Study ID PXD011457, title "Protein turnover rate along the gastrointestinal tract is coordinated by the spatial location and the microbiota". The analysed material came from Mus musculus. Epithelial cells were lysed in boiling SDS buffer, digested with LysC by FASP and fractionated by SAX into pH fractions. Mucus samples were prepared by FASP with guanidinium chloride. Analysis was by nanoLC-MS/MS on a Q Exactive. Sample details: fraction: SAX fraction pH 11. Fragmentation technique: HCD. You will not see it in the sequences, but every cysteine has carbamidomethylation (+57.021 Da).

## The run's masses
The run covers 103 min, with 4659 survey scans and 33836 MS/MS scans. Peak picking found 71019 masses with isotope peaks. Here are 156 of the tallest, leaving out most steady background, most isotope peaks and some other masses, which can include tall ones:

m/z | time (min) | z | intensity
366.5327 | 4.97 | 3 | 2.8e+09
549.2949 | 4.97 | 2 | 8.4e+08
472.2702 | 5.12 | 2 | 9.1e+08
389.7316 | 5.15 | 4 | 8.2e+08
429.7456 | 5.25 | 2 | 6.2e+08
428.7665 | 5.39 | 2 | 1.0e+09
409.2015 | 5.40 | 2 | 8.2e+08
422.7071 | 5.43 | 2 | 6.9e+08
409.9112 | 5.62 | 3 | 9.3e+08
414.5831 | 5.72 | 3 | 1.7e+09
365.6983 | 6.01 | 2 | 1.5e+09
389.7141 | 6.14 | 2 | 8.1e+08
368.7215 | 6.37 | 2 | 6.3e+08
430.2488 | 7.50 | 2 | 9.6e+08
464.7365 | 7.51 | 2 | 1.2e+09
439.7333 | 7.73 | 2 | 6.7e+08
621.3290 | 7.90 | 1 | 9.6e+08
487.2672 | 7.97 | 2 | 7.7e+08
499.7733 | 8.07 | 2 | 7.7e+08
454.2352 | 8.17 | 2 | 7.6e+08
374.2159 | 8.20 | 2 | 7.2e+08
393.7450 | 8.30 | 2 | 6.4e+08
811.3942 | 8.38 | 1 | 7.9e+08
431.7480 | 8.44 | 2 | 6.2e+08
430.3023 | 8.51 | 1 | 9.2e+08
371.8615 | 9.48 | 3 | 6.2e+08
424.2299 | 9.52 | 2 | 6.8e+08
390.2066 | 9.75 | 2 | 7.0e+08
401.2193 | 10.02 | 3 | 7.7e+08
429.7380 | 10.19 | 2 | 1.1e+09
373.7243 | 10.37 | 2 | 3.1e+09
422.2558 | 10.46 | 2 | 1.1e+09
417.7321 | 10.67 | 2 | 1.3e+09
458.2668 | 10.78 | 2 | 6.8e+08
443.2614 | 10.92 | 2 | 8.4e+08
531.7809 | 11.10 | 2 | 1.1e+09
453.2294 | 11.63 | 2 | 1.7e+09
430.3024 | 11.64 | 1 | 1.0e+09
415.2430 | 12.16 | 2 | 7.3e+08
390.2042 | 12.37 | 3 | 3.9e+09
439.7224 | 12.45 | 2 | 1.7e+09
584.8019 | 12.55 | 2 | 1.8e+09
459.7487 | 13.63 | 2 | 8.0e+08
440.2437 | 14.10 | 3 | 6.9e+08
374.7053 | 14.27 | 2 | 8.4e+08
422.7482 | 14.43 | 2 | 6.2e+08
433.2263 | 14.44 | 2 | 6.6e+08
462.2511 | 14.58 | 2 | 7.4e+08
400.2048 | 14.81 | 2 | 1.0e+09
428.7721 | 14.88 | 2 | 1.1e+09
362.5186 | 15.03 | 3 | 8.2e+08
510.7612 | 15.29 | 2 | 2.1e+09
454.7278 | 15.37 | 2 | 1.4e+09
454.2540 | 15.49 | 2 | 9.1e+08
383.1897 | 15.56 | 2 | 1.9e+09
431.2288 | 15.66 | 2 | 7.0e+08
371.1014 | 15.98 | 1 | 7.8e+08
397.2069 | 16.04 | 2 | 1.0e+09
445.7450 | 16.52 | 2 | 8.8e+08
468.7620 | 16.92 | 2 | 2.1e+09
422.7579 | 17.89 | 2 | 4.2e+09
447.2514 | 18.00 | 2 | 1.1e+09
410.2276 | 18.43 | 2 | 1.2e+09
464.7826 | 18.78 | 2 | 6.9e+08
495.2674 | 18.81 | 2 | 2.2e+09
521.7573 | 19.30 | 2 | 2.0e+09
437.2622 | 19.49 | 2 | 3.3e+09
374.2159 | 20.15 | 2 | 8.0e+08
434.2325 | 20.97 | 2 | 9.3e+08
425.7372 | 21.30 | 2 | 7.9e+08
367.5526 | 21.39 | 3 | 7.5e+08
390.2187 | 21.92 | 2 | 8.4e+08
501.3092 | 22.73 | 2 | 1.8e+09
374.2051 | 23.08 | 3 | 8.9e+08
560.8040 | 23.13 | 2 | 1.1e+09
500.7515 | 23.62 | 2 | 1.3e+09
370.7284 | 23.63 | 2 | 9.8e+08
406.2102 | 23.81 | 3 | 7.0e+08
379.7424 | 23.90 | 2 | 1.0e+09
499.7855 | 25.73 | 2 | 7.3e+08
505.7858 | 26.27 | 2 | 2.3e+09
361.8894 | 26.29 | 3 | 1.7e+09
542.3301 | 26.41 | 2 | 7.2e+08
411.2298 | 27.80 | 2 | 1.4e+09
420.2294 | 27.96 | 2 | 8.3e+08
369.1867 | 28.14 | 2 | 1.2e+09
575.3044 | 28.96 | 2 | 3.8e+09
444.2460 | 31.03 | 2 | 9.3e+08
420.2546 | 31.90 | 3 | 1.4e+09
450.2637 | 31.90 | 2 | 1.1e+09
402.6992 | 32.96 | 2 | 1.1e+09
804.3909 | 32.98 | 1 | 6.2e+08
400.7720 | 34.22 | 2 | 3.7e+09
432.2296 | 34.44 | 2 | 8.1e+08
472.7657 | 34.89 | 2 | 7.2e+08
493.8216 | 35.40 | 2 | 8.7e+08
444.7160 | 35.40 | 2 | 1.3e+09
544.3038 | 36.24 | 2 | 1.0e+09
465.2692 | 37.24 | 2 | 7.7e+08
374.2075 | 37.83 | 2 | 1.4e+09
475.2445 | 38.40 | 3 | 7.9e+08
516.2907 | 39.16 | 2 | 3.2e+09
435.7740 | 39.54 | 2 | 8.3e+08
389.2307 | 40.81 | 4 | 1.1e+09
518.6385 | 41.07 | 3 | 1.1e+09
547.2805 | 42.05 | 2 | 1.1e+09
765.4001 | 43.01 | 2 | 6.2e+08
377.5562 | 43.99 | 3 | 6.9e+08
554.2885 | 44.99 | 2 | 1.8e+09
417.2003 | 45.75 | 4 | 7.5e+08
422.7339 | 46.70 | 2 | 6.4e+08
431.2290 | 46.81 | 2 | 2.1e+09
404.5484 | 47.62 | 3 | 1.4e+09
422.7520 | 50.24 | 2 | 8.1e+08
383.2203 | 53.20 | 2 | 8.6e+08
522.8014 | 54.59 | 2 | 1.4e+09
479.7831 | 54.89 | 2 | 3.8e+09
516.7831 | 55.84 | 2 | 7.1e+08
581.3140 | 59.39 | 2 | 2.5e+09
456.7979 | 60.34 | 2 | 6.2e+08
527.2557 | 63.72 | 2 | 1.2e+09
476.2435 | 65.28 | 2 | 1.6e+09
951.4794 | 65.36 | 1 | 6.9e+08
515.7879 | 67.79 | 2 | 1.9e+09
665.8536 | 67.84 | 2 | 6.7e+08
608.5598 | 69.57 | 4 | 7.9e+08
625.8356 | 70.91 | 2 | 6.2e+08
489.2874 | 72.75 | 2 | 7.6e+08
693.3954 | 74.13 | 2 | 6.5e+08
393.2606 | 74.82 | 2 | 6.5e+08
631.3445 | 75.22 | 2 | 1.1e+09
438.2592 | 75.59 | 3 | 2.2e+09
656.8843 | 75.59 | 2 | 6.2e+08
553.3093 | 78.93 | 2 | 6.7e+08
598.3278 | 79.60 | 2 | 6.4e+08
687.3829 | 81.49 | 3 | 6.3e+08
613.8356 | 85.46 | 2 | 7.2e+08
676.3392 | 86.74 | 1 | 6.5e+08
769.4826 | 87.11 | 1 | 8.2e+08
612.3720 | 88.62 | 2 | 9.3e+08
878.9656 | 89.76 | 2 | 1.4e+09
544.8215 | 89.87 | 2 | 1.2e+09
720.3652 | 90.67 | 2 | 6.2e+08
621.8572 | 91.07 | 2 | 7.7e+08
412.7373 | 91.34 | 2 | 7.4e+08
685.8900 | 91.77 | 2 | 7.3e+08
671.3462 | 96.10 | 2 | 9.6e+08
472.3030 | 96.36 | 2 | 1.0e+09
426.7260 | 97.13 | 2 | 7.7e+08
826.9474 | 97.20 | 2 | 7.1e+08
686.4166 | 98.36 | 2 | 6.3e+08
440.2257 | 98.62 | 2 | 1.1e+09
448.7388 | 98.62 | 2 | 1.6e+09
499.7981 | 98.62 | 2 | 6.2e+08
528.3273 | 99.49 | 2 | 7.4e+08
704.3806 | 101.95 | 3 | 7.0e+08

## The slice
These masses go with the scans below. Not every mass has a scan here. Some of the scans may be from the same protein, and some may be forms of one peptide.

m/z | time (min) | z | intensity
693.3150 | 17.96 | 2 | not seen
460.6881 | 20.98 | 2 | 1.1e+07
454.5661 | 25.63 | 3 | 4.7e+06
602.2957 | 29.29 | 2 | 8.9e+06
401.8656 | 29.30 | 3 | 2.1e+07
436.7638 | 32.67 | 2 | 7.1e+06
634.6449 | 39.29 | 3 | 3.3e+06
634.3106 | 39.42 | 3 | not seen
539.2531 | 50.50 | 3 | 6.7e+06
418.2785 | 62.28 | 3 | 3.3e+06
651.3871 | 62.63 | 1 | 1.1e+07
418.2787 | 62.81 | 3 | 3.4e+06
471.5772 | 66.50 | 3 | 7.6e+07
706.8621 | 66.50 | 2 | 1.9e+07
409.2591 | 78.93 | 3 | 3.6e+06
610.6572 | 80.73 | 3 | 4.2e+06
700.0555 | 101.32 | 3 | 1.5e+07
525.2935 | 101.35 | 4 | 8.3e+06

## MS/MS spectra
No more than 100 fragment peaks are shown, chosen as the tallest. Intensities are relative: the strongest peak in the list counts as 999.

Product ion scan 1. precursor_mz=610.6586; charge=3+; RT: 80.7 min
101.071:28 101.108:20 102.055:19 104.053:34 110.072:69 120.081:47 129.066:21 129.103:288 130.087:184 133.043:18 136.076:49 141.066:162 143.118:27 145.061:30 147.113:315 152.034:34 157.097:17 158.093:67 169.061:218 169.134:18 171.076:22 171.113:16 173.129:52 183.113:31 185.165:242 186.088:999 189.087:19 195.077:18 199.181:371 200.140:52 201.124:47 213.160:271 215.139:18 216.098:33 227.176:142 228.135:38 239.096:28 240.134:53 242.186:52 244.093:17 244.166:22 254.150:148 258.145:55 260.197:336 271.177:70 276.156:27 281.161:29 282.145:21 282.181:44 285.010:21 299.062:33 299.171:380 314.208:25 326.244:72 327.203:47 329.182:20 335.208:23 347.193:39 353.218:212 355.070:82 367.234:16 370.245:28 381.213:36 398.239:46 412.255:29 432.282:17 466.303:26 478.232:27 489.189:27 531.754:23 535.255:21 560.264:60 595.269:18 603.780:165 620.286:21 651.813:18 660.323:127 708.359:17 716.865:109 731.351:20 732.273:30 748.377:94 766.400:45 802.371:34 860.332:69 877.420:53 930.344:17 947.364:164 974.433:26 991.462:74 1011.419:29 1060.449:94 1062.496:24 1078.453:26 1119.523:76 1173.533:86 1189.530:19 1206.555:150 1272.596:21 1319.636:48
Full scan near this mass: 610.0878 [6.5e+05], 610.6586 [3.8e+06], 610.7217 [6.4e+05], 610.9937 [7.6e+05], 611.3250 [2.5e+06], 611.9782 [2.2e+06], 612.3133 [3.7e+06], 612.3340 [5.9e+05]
Fragment annotation: 186.088 [b2] | 299.171 [b3] | 199.181 [int. LL-CO] | 260.197 [y2] | 147.113 [y1] | 129.103 [y1-H2O] | 213.160 [int. LV] | 185.165 [int. LV-CO] | 169.061 [b2-NH3] | 130.087 [y1-NH3] | 603.780 [y11²⁺] | 1206.555 [y11] | 227.176 [int. LL] | 660.323 [y12²⁺] | 716.865 [y13²⁺] | 748.377 [y6] | 1119.523 [y10] | 991.462 [y8] | 326.244 [int. LVL] | 271.177 [a3] | 158.093 [a2] | 560.264 [y10²⁺] | 258.145 [int. LSG] | 877.420 [y7] | 240.134 [int. LSG-H2O] | 173.129 [int. LS-CO] | 242.186 [y2-H2O] | 200.140 [int. NL-CO] | 1319.636 [y12] | 327.203 [int. NLV] | 201.124 [int. LS] | 398.239 [b4] | 766.400 [y14²⁺] | 228.135 [int. NL] | 381.213 [b4-NH3] | 216.098 [int. SGA] | 183.113 [int. LS-H2O] | 145.061 [int. SG] | 281.161 [b3-H2O] | 101.071 [int. GA-CO] | 370.245 [a4] | 489.189 [int. GRCD] | 974.433 [y8-NH3] | 314.208 [int. LLS] | 1062.496 [y9] | 531.754 [y9²⁺] | 535.255 [y4] | 282.145 [b3-NH3] | 129.066 [int. GA] | 731.351 [y6-NH3] | 101.108 [immonium K] | 329.182 [int. LSGA] | 102.055 [immonium E] | 1189.530 [y11-NH3] | 595.269 [y11-NH3²⁺] | 133.043 [immonium C(cam)] | 651.813 [y12-NH3²⁺] | 244.093 [int. NE]
Candidate: ANLVLLSGANEGRCDLK
Probability: 99%

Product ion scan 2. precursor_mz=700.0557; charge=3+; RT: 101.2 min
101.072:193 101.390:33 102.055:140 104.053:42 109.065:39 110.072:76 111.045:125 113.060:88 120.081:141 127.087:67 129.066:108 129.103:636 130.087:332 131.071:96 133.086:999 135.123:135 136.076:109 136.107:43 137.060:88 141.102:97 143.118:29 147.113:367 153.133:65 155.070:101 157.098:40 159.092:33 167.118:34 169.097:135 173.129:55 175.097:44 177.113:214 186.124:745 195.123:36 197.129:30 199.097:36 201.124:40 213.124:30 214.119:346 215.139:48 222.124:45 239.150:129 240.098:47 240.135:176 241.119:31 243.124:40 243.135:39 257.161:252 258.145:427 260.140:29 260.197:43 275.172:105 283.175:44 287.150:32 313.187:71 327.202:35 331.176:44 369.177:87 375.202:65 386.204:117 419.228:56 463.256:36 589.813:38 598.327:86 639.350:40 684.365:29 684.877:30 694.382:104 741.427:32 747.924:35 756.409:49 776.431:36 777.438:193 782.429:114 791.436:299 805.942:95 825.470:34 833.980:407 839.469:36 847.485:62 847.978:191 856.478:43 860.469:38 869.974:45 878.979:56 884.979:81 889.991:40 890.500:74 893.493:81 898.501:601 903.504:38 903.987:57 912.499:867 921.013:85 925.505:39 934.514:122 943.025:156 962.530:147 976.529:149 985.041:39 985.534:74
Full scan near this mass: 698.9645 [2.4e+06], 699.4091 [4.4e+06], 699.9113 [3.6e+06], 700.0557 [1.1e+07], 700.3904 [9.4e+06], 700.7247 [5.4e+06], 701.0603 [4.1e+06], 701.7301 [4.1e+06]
Fragment annotation: 912.499 [b17²⁺] | 186.124 [a2] | 129.103 [y1-H2O] | 258.145 [y2-NH3] | 147.113 [y1] | 214.119 [b2] | 130.087 [y1-NH3] | 791.436 [b15²⁺] | 257.161 [y2-H2O] | 101.072 [immonium Q] | 847.978 [b16²⁺] | 943.025 [y17²⁺] | 976.529 [b18²⁺] | 102.055 [immonium E] | 934.514 [y17-NH3²⁺] | 386.204 [y3-H2O] | 782.429 [b8] | 275.172 [y2] | 598.327 [b11²⁺] | 884.979 [y16-NH3²⁺] | 893.493 [y16²⁺] | 313.187 [b3] | 903.987 [b17-NH3²⁺] | 639.350 [b12-NH3²⁺] | 589.813 [b11-NH3²⁺] | 839.469 [b16-NH3²⁺] | 747.924 [b14²⁺] | 159.092 [immonium W]
Candidate: NVVGGQRAAWRVLSSIEQK
Probability: 99%

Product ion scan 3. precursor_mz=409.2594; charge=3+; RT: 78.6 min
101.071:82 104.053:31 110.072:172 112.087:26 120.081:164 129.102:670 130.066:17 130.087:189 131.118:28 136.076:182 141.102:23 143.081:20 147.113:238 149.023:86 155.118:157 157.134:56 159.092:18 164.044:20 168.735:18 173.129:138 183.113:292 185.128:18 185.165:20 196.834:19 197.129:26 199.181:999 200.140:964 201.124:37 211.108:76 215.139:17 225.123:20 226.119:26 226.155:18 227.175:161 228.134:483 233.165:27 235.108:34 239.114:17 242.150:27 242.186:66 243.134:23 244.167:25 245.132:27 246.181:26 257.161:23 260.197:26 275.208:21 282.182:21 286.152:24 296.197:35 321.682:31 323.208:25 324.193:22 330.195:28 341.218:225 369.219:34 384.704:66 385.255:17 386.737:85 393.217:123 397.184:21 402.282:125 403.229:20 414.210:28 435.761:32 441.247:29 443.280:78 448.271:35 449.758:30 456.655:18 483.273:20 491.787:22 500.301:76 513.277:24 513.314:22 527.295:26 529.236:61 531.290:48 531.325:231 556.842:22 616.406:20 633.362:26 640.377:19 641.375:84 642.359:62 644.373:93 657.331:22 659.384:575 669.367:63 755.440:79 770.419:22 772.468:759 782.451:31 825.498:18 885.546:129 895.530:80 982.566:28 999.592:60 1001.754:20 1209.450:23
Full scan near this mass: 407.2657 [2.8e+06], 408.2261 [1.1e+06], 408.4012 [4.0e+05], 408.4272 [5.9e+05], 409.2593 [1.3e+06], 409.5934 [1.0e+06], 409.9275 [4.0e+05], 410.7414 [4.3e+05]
Fragment annotation: 199.181 [a2] | 200.140 [int. IN-CO] | 772.468 [y6] | 129.102 [y1-H2O] | 659.384 [y5] | 228.134 [int. IN] | 147.113 [y1] | 531.325 [y4] | 341.218 [b3] | 130.087 [y1-NH3] | 227.175 [b2] | 885.546 [y7] | 402.282 [y3] | 386.737 [y6²⁺] | 641.375 [y5-H2O] | 101.071 [immonium Q] | 755.440 [y6-NH3] | 443.280 [y7²⁺] | 500.301 [y8²⁺] | 642.359 [y5-NH3] | 999.592 [y8] | 321.682 [y5-NH3²⁺] | 414.210 [int. QER] | 982.566 [y8-NH3] | 330.195 [y5²⁺] | 242.150 [int. LQ] | 527.295 [int. LQER] | 112.087 [immonium R-NH3] | 246.181 [y2] | 323.208 [b3-H2O] | 513.277 [int. QERV] | 286.152 [int. ER] | 257.161 [y4-H2O²⁺] | 513.314 [y4-H2O] | 556.842 [y9²⁺] | 491.787 [y8-NH3²⁺] | 324.193 [b3-NH3] | 385.255 [y3-NH3]
Candidate: LINLLQERVK
Probability: 99%

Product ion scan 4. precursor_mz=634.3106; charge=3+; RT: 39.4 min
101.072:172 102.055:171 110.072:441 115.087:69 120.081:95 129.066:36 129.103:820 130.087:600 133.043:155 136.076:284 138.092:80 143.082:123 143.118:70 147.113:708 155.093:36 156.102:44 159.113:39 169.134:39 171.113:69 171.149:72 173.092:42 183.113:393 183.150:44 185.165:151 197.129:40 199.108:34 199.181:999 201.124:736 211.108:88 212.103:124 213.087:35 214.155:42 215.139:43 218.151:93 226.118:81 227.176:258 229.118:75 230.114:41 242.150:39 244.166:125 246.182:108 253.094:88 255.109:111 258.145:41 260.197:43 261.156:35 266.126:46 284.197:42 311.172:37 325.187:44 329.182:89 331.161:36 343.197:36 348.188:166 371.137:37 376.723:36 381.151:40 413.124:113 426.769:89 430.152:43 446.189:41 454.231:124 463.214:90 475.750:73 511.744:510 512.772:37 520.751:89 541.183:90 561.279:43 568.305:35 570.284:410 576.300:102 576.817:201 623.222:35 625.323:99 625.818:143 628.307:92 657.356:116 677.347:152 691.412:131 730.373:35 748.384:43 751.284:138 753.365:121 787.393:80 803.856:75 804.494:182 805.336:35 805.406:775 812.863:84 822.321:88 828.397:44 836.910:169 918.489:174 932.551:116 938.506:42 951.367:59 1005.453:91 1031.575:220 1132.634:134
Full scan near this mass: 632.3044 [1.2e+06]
Fragment annotation: 129.103 [y1-H2O] | 201.124 [a2] | 147.113 [y1] | 130.087 [y1-NH3] | 110.072 [immonium H] | 804.494 [y7] | 101.072 [immonium Q] | 102.055 [a1] | 836.910 [y14²⁺] | 133.043 [immonium C(cam)] | 751.284 [b6-H2O] | 1132.634 [y10] | 691.412 [y6] | 932.551 [y8] | 413.124 [int. CDH] | 628.307 [precursor-H2O³⁺] | 541.183 [int. CDHQ] | 329.182 [int. QLS] | 822.321 [b7-H2O] | 211.108 [b2-H2O] | 812.863 [b14-NH3²⁺] | 229.118 [b2] | 951.367 [b8-H2O] | 828.397 [y14-NH3²⁺] | 260.197 [y2] | 748.384 [y13-NH3²⁺] | 381.151 [int. DHQ] | 311.172 [int. QLS-H2O] | 371.137 [b3-H2O] | 623.222 [b5-H2O]
Candidate: EVCDHQAEQLSRTSLK
Probability: 90%

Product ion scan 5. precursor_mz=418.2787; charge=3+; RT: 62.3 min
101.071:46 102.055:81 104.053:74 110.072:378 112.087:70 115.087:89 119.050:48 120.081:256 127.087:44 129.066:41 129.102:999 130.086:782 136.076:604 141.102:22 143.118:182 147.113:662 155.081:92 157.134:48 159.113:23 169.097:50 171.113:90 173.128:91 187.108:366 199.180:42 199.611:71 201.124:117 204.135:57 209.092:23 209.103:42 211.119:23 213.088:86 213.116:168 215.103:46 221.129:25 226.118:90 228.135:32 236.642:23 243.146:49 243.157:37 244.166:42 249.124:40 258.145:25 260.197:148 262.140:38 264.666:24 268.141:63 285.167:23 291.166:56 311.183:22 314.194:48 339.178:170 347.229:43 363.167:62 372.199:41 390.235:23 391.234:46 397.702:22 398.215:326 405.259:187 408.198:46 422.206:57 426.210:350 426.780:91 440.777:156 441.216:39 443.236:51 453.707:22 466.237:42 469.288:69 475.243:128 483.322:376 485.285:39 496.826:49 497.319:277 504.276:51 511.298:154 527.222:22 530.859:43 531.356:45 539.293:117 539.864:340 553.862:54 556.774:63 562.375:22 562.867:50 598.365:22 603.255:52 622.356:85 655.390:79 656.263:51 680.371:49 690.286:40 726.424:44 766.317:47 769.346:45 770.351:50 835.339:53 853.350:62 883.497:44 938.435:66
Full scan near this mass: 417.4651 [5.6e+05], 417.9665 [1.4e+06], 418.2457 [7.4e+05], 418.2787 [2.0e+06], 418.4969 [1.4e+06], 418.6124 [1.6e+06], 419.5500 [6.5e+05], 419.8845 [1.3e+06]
Fragment annotation: 129.102 [y1-H2O] | 130.086 [y1-NH3] | 147.113 [y1] | 497.319 [b9²⁺] | 405.259 [b7²⁺] | 440.777 [b8²⁺] | 260.197 [y2] | 112.087 [immonium R-NH3] | 469.288 [b4] | 268.141 [b2-NH3] | 553.862 [b10²⁺] | 101.071 [a1] | 285.167 [b2]
Candidate: QRIAIARALLK
Probability: 65%
Alternative assignments: QRLAIARALIK - 30%
These differ only by I and L, which have the same mass.
Likely co-fragmented peptide: VAGASRIIGIDINKDK [z=4] - 171.113 [b2] | 228.135 [b3] | 262.140 [y2] | 390.235 [y3] | 504.276 [y4] | 655.390 [b7]

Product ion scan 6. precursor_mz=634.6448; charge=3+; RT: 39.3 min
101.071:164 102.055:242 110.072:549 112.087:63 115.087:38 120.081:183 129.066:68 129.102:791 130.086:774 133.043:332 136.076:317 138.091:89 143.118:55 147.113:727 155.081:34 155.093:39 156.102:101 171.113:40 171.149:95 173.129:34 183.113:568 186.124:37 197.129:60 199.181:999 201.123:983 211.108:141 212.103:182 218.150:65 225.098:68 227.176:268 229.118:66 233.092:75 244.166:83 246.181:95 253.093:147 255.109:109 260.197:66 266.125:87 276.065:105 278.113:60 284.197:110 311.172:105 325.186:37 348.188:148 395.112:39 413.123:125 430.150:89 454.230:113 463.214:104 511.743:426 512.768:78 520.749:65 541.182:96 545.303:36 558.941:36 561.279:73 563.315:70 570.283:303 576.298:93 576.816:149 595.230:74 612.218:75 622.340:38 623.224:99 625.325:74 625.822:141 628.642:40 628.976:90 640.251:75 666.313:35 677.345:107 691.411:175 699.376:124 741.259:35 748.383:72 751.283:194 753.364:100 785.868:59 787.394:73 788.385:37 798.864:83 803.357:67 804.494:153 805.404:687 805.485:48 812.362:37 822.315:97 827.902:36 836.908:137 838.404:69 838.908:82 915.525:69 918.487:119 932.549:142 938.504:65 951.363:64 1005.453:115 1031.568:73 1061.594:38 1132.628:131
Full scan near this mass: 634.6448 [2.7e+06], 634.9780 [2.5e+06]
Fragment annotation: 201.123 [a2] | 129.102 [y1-H2O] | 130.086 [y1-NH3] | 147.113 [y1] | 110.072 [immonium H] | 133.043 [immonium C(cam)] | 102.055 [a1] | 751.283 [b6-H2O] | 691.411 [y6] | 101.071 [immonium Q] | 804.494 [y7] | 932.549 [y8] | 211.108 [b2-H2O] | 836.908 [y14²⁺] | 1132.628 [y10] | 413.123 [int. CDH] | 699.376 [y12²⁺] | 623.224 [b5-H2O] | 822.315 [b7-H2O] | 541.182 [int. CDHQ] | 628.976 [precursor-NH3³⁺ M+1] | 748.383 [y13-NH3²⁺] | 915.525 [y8-NH3] | 229.118 [b2] | 260.197 [y2] | 951.363 [b8-H2O] | 112.087 [immonium R-NH3] | 628.642 [precursor-NH3³⁺] | 622.340 [y11-NH3²⁺] | 1061.594 [y9] | 812.362 [b14-H2O²⁺] | 827.902 [y14-H2O²⁺]
Candidate: EVCDHQAEQLSRTSLK at M+1
Probability: 99%

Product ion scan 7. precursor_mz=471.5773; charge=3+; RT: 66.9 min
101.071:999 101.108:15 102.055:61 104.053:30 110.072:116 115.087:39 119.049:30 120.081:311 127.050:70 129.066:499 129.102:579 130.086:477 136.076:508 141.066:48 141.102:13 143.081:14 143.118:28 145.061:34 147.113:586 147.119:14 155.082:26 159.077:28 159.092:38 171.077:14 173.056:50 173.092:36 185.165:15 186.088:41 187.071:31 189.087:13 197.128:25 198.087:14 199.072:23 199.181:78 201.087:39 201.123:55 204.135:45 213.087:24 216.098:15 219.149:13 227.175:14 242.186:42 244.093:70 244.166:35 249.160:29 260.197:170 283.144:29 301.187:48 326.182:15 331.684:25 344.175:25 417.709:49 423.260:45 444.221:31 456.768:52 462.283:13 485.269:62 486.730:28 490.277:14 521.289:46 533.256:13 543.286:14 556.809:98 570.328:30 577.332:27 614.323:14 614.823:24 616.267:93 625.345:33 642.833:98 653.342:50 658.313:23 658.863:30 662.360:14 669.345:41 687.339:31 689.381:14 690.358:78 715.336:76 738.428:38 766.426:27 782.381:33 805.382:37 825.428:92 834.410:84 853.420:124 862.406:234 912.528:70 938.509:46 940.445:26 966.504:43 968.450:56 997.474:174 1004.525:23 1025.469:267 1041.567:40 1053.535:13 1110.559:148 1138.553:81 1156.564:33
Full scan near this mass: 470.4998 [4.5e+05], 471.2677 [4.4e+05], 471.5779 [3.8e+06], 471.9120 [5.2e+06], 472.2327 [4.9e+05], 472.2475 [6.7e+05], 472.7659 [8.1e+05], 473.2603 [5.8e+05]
Fragment annotation: 101.071 [a2] | 147.113 [y1] | 129.102 [y1-H2O] | 136.076 [immonium Y] | 129.066 [b2] | 130.086 [y1-NH3] | 120.081 [immonium F] | 260.197 [y2] | 556.809 [y9²⁺] | 642.833 [y11²⁺] | 912.528 [y7] | 244.093 [int. AGD] | 102.055 [immonium E] | 456.768 [y7²⁺] | 173.056 [int. GD] | 521.289 [y8²⁺] | 423.260 [y3] | 242.186 [y2-H2O] | 186.088 [b3] | 669.345 [y12-H2O²⁺] | 1041.567 [y8] | 201.087 [int. AE] | 173.092 [int. AE-CO] | 145.061 [int. GD-CO] | 187.071 [int. DA] | 444.221 [int. AESR] | 570.328 [y4] | 159.077 [int. DA-CO] | 486.730 [b10-H2O²⁺] | 101.108 [immonium K] | 490.277 [int. SRVF] | 614.323 [y10²⁺]
Candidate: GAGDAESRVFYLK
Probability: 99%

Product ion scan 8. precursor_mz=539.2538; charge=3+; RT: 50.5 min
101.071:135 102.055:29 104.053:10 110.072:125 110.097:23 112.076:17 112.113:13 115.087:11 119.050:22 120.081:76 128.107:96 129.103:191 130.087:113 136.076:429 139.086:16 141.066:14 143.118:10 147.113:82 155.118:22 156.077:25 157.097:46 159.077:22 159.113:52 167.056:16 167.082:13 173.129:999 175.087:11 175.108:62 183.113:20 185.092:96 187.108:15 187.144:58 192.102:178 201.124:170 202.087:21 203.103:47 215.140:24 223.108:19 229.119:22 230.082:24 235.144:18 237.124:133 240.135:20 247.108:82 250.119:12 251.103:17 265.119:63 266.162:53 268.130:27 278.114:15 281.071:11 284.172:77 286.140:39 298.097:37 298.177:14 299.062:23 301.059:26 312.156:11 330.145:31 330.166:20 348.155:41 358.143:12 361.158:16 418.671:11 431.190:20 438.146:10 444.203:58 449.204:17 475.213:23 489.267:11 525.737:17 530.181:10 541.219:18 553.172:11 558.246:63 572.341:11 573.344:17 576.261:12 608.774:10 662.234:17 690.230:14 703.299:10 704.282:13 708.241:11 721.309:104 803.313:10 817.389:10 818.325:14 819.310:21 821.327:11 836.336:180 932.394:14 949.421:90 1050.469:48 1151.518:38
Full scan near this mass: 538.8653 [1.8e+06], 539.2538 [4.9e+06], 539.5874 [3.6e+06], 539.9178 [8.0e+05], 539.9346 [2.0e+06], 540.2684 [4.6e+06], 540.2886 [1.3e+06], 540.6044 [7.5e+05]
Fragment annotation: 173.129 [a2] | 136.076 [immonium Y] | 129.103 [y1-H2O] | 836.336 [y6] | 201.124 [b2] | 237.124 [int. YT-CO] | 110.072 [immonium H] | 130.087 [y1-NH3] | 721.309 [y5] | 185.092 [int. TT-H2O] | 949.421 [y7] | 147.113 [y1] | 247.108 [int. YT-H2O] | 284.172 [y2] | 265.119 [int. YT] | 558.246 [y4] | 175.108 [int. TT-CO] | 444.203 [y3] | 187.144 [int. TL-CO] | 266.162 [y2-H2O] | 1050.469 [y8] | 203.103 [int. TT] | 1151.518 [y9] | 298.097 [int. CH] | 215.140 [int. TL] | 475.213 [y7²⁺] | 229.119 [int. LD] | 819.310 [y6-NH3] | 183.113 [b2-H2O] | 330.166 [int. TLD] | 541.219 [y4-NH3] | 525.737 [y8²⁺] | 361.158 [y5²⁺] | 278.114 [int. YN] | 818.325 [y6-H2O] | 932.394 [y7-NH3] | 704.282 [y5-NH3] | 576.261 [y9²⁺] | 250.119 [int. YN-CO] | 418.671 [y6²⁺] | 553.172 [int. DYNC] | 312.156 [int. TLD-H2O] | 438.146 [int. YNC]
Candidate: TVYTTTLDYNCHK
Probability: 99%

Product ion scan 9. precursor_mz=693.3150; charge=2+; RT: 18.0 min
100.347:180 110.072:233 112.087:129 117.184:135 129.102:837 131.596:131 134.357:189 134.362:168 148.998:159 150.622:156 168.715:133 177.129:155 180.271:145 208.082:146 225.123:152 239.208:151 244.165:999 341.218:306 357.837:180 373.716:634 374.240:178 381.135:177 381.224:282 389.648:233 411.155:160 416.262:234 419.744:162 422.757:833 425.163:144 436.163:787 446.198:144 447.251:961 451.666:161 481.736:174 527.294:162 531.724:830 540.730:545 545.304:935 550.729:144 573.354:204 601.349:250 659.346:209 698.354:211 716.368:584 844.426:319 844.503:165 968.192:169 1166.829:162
Fragment annotation: 129.102 [y1-H2O]
Candidate: KCLDEEMNAFK at M+1
Probability: 60%
Alternative assignments: another sequence or form - 40%

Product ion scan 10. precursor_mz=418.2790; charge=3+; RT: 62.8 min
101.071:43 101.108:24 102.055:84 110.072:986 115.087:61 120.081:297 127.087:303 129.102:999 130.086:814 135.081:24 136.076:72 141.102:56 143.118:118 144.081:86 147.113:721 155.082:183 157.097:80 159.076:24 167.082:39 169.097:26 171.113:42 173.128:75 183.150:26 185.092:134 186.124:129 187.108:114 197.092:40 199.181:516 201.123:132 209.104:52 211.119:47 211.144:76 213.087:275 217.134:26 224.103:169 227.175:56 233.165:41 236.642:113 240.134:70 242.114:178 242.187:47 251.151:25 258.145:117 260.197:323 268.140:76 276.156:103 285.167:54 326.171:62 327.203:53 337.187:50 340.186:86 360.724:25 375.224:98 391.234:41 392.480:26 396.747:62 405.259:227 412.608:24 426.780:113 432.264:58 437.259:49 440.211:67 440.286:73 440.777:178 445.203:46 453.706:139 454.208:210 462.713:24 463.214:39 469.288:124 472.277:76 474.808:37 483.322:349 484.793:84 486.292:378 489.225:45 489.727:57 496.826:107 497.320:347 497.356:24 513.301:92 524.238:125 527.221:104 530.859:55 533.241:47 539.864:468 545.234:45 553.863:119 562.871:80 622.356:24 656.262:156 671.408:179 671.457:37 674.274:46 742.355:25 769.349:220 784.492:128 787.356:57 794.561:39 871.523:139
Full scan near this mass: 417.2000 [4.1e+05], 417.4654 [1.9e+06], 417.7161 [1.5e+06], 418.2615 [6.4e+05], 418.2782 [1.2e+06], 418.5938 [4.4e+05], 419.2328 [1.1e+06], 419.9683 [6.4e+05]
Fragment annotation: 129.102 [y1-H2O] | 130.086 [y1-NH3] | 147.113 [y1] | 497.320 [b9²⁺] | 260.197 [y2] | 405.259 [b7²⁺] | 440.777 [b8²⁺] | 469.288 [b4] | 553.863 [b10²⁺] | 268.140 [b2-NH3] | 396.747 [b7-NH3²⁺] | 432.264 [b8-NH3²⁺] | 285.167 [b2] | 242.187 [y2-H2O] | 101.071 [a1] | 671.457 [y6] | 412.608 [precursor-NH3³⁺] | 101.108 [immonium K]
Candidate: QRIAIARALLK
Probability: 70%
Alternative assignments: QRLAIARALIK - 30%
These differ only by I and L, which have the same mass.
Likely co-fragmented peptide: LIGPSLGKPLEK [z=3] - 227.175 [b2] | 276.156 [y2] | 486.292 [y4] | 671.408 [y6] | 784.492 [y7] | 871.523 [y8]

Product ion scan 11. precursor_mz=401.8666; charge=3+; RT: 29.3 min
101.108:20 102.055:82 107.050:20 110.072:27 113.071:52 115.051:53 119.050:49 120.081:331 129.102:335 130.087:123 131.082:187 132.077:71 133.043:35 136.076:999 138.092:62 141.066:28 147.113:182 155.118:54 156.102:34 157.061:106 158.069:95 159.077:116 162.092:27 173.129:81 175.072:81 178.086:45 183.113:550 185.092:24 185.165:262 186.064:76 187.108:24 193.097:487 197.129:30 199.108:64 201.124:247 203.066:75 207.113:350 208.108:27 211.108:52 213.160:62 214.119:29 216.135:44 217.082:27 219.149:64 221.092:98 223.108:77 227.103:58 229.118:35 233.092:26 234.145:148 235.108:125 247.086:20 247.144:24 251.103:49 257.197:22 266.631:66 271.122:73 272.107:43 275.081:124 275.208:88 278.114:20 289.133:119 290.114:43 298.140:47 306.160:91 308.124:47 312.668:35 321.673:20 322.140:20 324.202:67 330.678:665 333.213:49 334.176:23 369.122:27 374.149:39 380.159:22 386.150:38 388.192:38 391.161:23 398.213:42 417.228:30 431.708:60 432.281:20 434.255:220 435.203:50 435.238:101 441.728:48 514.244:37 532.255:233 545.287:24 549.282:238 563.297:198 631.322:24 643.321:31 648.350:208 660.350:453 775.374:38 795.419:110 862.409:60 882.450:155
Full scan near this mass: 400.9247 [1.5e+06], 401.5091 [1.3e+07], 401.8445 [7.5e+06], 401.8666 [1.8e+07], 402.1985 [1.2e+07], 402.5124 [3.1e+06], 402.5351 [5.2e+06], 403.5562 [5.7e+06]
Fragment annotation: 136.076 [immonium Y] | 129.102 [y1-H2O] | 120.081 [immonium F] | 549.282 [y4] | 532.255 [y4-NH3] | 648.350 [y5] | 131.082 [a2] | 147.113 [y1] | 882.450 [y7] | 130.087 [y1-NH3] | 159.077 [b2] | 795.419 [y6] | 435.238 [y3] | 275.208 [y2] | 266.631 [y4-NH3²⁺] | 441.728 [y7²⁺] | 308.124 [int. GYS] | 290.114 [int. GYS-H2O] | 398.213 [y6²⁺] | 374.149 [int. VNC] | 133.043 [immonium C(cam)] | 417.228 [y3-H2O] | 141.066 [b2-H2O] | 631.322 [y5-NH3] | 334.176 [int. SFV] | 391.161 [b4-H2O] | 257.197 [y2-H2O] | 322.140 [b3] | 101.108 [immonium K]
Candidate: TGYSFVNCKK
Probability: 99%

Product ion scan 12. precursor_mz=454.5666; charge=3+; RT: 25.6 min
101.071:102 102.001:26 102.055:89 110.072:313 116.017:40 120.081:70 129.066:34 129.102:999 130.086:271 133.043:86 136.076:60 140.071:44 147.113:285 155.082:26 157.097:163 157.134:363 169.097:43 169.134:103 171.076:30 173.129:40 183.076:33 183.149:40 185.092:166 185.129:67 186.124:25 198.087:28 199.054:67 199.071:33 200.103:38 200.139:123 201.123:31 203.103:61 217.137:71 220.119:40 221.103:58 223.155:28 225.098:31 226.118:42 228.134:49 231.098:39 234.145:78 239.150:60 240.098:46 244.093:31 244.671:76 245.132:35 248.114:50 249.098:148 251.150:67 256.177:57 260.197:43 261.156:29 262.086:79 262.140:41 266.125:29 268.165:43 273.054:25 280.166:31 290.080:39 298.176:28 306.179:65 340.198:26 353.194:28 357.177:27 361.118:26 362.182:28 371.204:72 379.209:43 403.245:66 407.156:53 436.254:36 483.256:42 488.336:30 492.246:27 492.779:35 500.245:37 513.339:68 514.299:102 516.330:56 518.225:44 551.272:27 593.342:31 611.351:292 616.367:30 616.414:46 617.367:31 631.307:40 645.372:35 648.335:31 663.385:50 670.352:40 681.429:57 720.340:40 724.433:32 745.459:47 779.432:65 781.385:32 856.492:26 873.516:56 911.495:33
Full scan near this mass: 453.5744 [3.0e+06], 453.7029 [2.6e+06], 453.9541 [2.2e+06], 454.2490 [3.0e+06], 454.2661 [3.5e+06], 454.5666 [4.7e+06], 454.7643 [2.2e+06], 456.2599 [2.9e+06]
Fragment annotation: 129.102 [y1-H2O] | 147.113 [y1] | 130.086 [y1-NH3] | 101.071 [immonium Q] | 102.055 [immonium E] | 133.043 [a1] | 262.086 [a2] | 873.516 [y7] | 745.459 [y6] | 616.414 [y5] | 290.080 [b2] | 492.779 [y8-NH3²⁺] | 856.492 [y7-NH3] | 361.118 [b3]
Candidate: CEAQQELRTVK
Probability: 90%

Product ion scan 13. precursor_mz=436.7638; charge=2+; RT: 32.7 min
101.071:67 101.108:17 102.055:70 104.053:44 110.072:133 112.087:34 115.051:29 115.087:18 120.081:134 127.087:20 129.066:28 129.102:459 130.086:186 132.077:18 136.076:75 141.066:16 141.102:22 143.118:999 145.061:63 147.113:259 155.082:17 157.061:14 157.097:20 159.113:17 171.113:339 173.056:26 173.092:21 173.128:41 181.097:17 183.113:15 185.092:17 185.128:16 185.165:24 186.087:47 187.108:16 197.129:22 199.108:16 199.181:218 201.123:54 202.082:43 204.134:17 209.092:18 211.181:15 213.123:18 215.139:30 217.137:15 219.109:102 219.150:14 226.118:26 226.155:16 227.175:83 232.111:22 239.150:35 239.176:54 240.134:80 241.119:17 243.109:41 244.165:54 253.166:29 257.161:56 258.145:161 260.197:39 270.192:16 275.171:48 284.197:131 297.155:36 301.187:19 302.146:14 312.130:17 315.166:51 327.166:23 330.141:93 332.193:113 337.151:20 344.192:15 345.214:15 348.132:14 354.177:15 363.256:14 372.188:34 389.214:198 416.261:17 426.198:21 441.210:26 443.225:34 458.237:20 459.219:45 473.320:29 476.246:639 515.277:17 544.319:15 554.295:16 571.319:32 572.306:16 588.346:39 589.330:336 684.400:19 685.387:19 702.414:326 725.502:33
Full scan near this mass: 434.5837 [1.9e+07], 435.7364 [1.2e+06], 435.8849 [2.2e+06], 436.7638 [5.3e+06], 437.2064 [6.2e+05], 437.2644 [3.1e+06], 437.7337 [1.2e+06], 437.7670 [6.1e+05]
Fragment annotation: 143.118 [a2] | 476.246 [y5] | 129.102 [y1-H2O] | 171.113 [b2] | 589.330 [y6] | 702.414 [y7] | 147.113 [y1] | 199.181 [int. IL-CO] | 389.214 [y4] | 130.086 [y1-NH3] | 258.145 [y2-NH3] | 284.197 [b3] | 332.193 [y3] | 330.141 [int. SGGQ] | 227.175 [int. IL] | 101.071 [immonium Q] | 145.061 [int. SG] | 257.161 [y2-H2O] | 201.123 [int. LS] | 315.166 [y3-NH3] | 275.171 [y2] | 186.087 [int. GQ] | 459.219 [y5-NH3] | 202.082 [int. SGG] | 173.128 [int. LS-CO] | 243.109 [int. GGQ] | 372.188 [y4-NH3] | 571.319 [y6-H2O] | 115.051 [int. GG] | 458.237 [y5-H2O] | 684.400 [y7-H2O] | 685.387 [y7-NH3] | 101.108 [immonium K] | 572.306 [y6-NH3] | 183.113 [int. LS-H2O]
Candidate: GILLSGGQK
Probability: 99%

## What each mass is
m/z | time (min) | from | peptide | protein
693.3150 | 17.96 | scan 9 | KCLDEEMNAFK at M+1 (uncertain) | Septin6, if the peptide is right
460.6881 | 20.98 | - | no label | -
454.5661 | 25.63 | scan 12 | CEAQQELRTVK | Specc1
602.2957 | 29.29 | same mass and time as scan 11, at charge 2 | TGYSFVNCKK | Tsfm
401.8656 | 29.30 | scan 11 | TGYSFVNCKK | Tsfm
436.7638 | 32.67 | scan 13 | GILLSGGQK | Abcb10
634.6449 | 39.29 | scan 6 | EVCDHQAEQLSRTSLK at M+1 | Specc1
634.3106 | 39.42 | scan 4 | EVCDHQAEQLSRTSLK | Specc1
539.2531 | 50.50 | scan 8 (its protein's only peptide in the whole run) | TVYTTTLDYNCHK | Rflnb (rests on one peptide)
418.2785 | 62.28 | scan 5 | QRIAIARALLK (I or L uncertain) | Abcb10 (or a close relative)
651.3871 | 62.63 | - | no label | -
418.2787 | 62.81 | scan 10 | QRIAIARALLK (I or L uncertain) | Abcb10 (or a close relative)
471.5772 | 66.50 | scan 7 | GAGDAESRVFYLK | Sfn
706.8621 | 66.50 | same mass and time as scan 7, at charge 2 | GAGDAESRVFYLK | Sfn
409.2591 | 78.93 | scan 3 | LINLLQERVK | Specc1
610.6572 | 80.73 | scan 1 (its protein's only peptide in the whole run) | ANLVLLSGANEGRCDLK | Nrdc (rests on one peptide)
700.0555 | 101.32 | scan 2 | NVVGGQRAAWRVLSSIEQK | Sfn
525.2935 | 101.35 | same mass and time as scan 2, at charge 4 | NVVGGQRAAWRVLSSIEQK | Sfn

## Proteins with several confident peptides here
- Scans 2 and 7: 2 peptides of 14-3-3 protein sigma (Sfn, O70456). These scans cover residues 50-68 and 110-122 of its 248 residues.
- Scans 3, 4, 6 and 12: 3 peptides of Cytospin-B (Specc1, Q5SXY1). These scans cover residues 442-451, 631-646 and 740-750 of its 1067 residues.
- Scans 5, 10 and 13: 2 peptides of ATP-binding cassette sub-family B member 10, mitochondrial (Abcb10, Q9JI39). These scans cover residues 596-615 of its 715 residues. 1 of the peptides could also come from a close relative.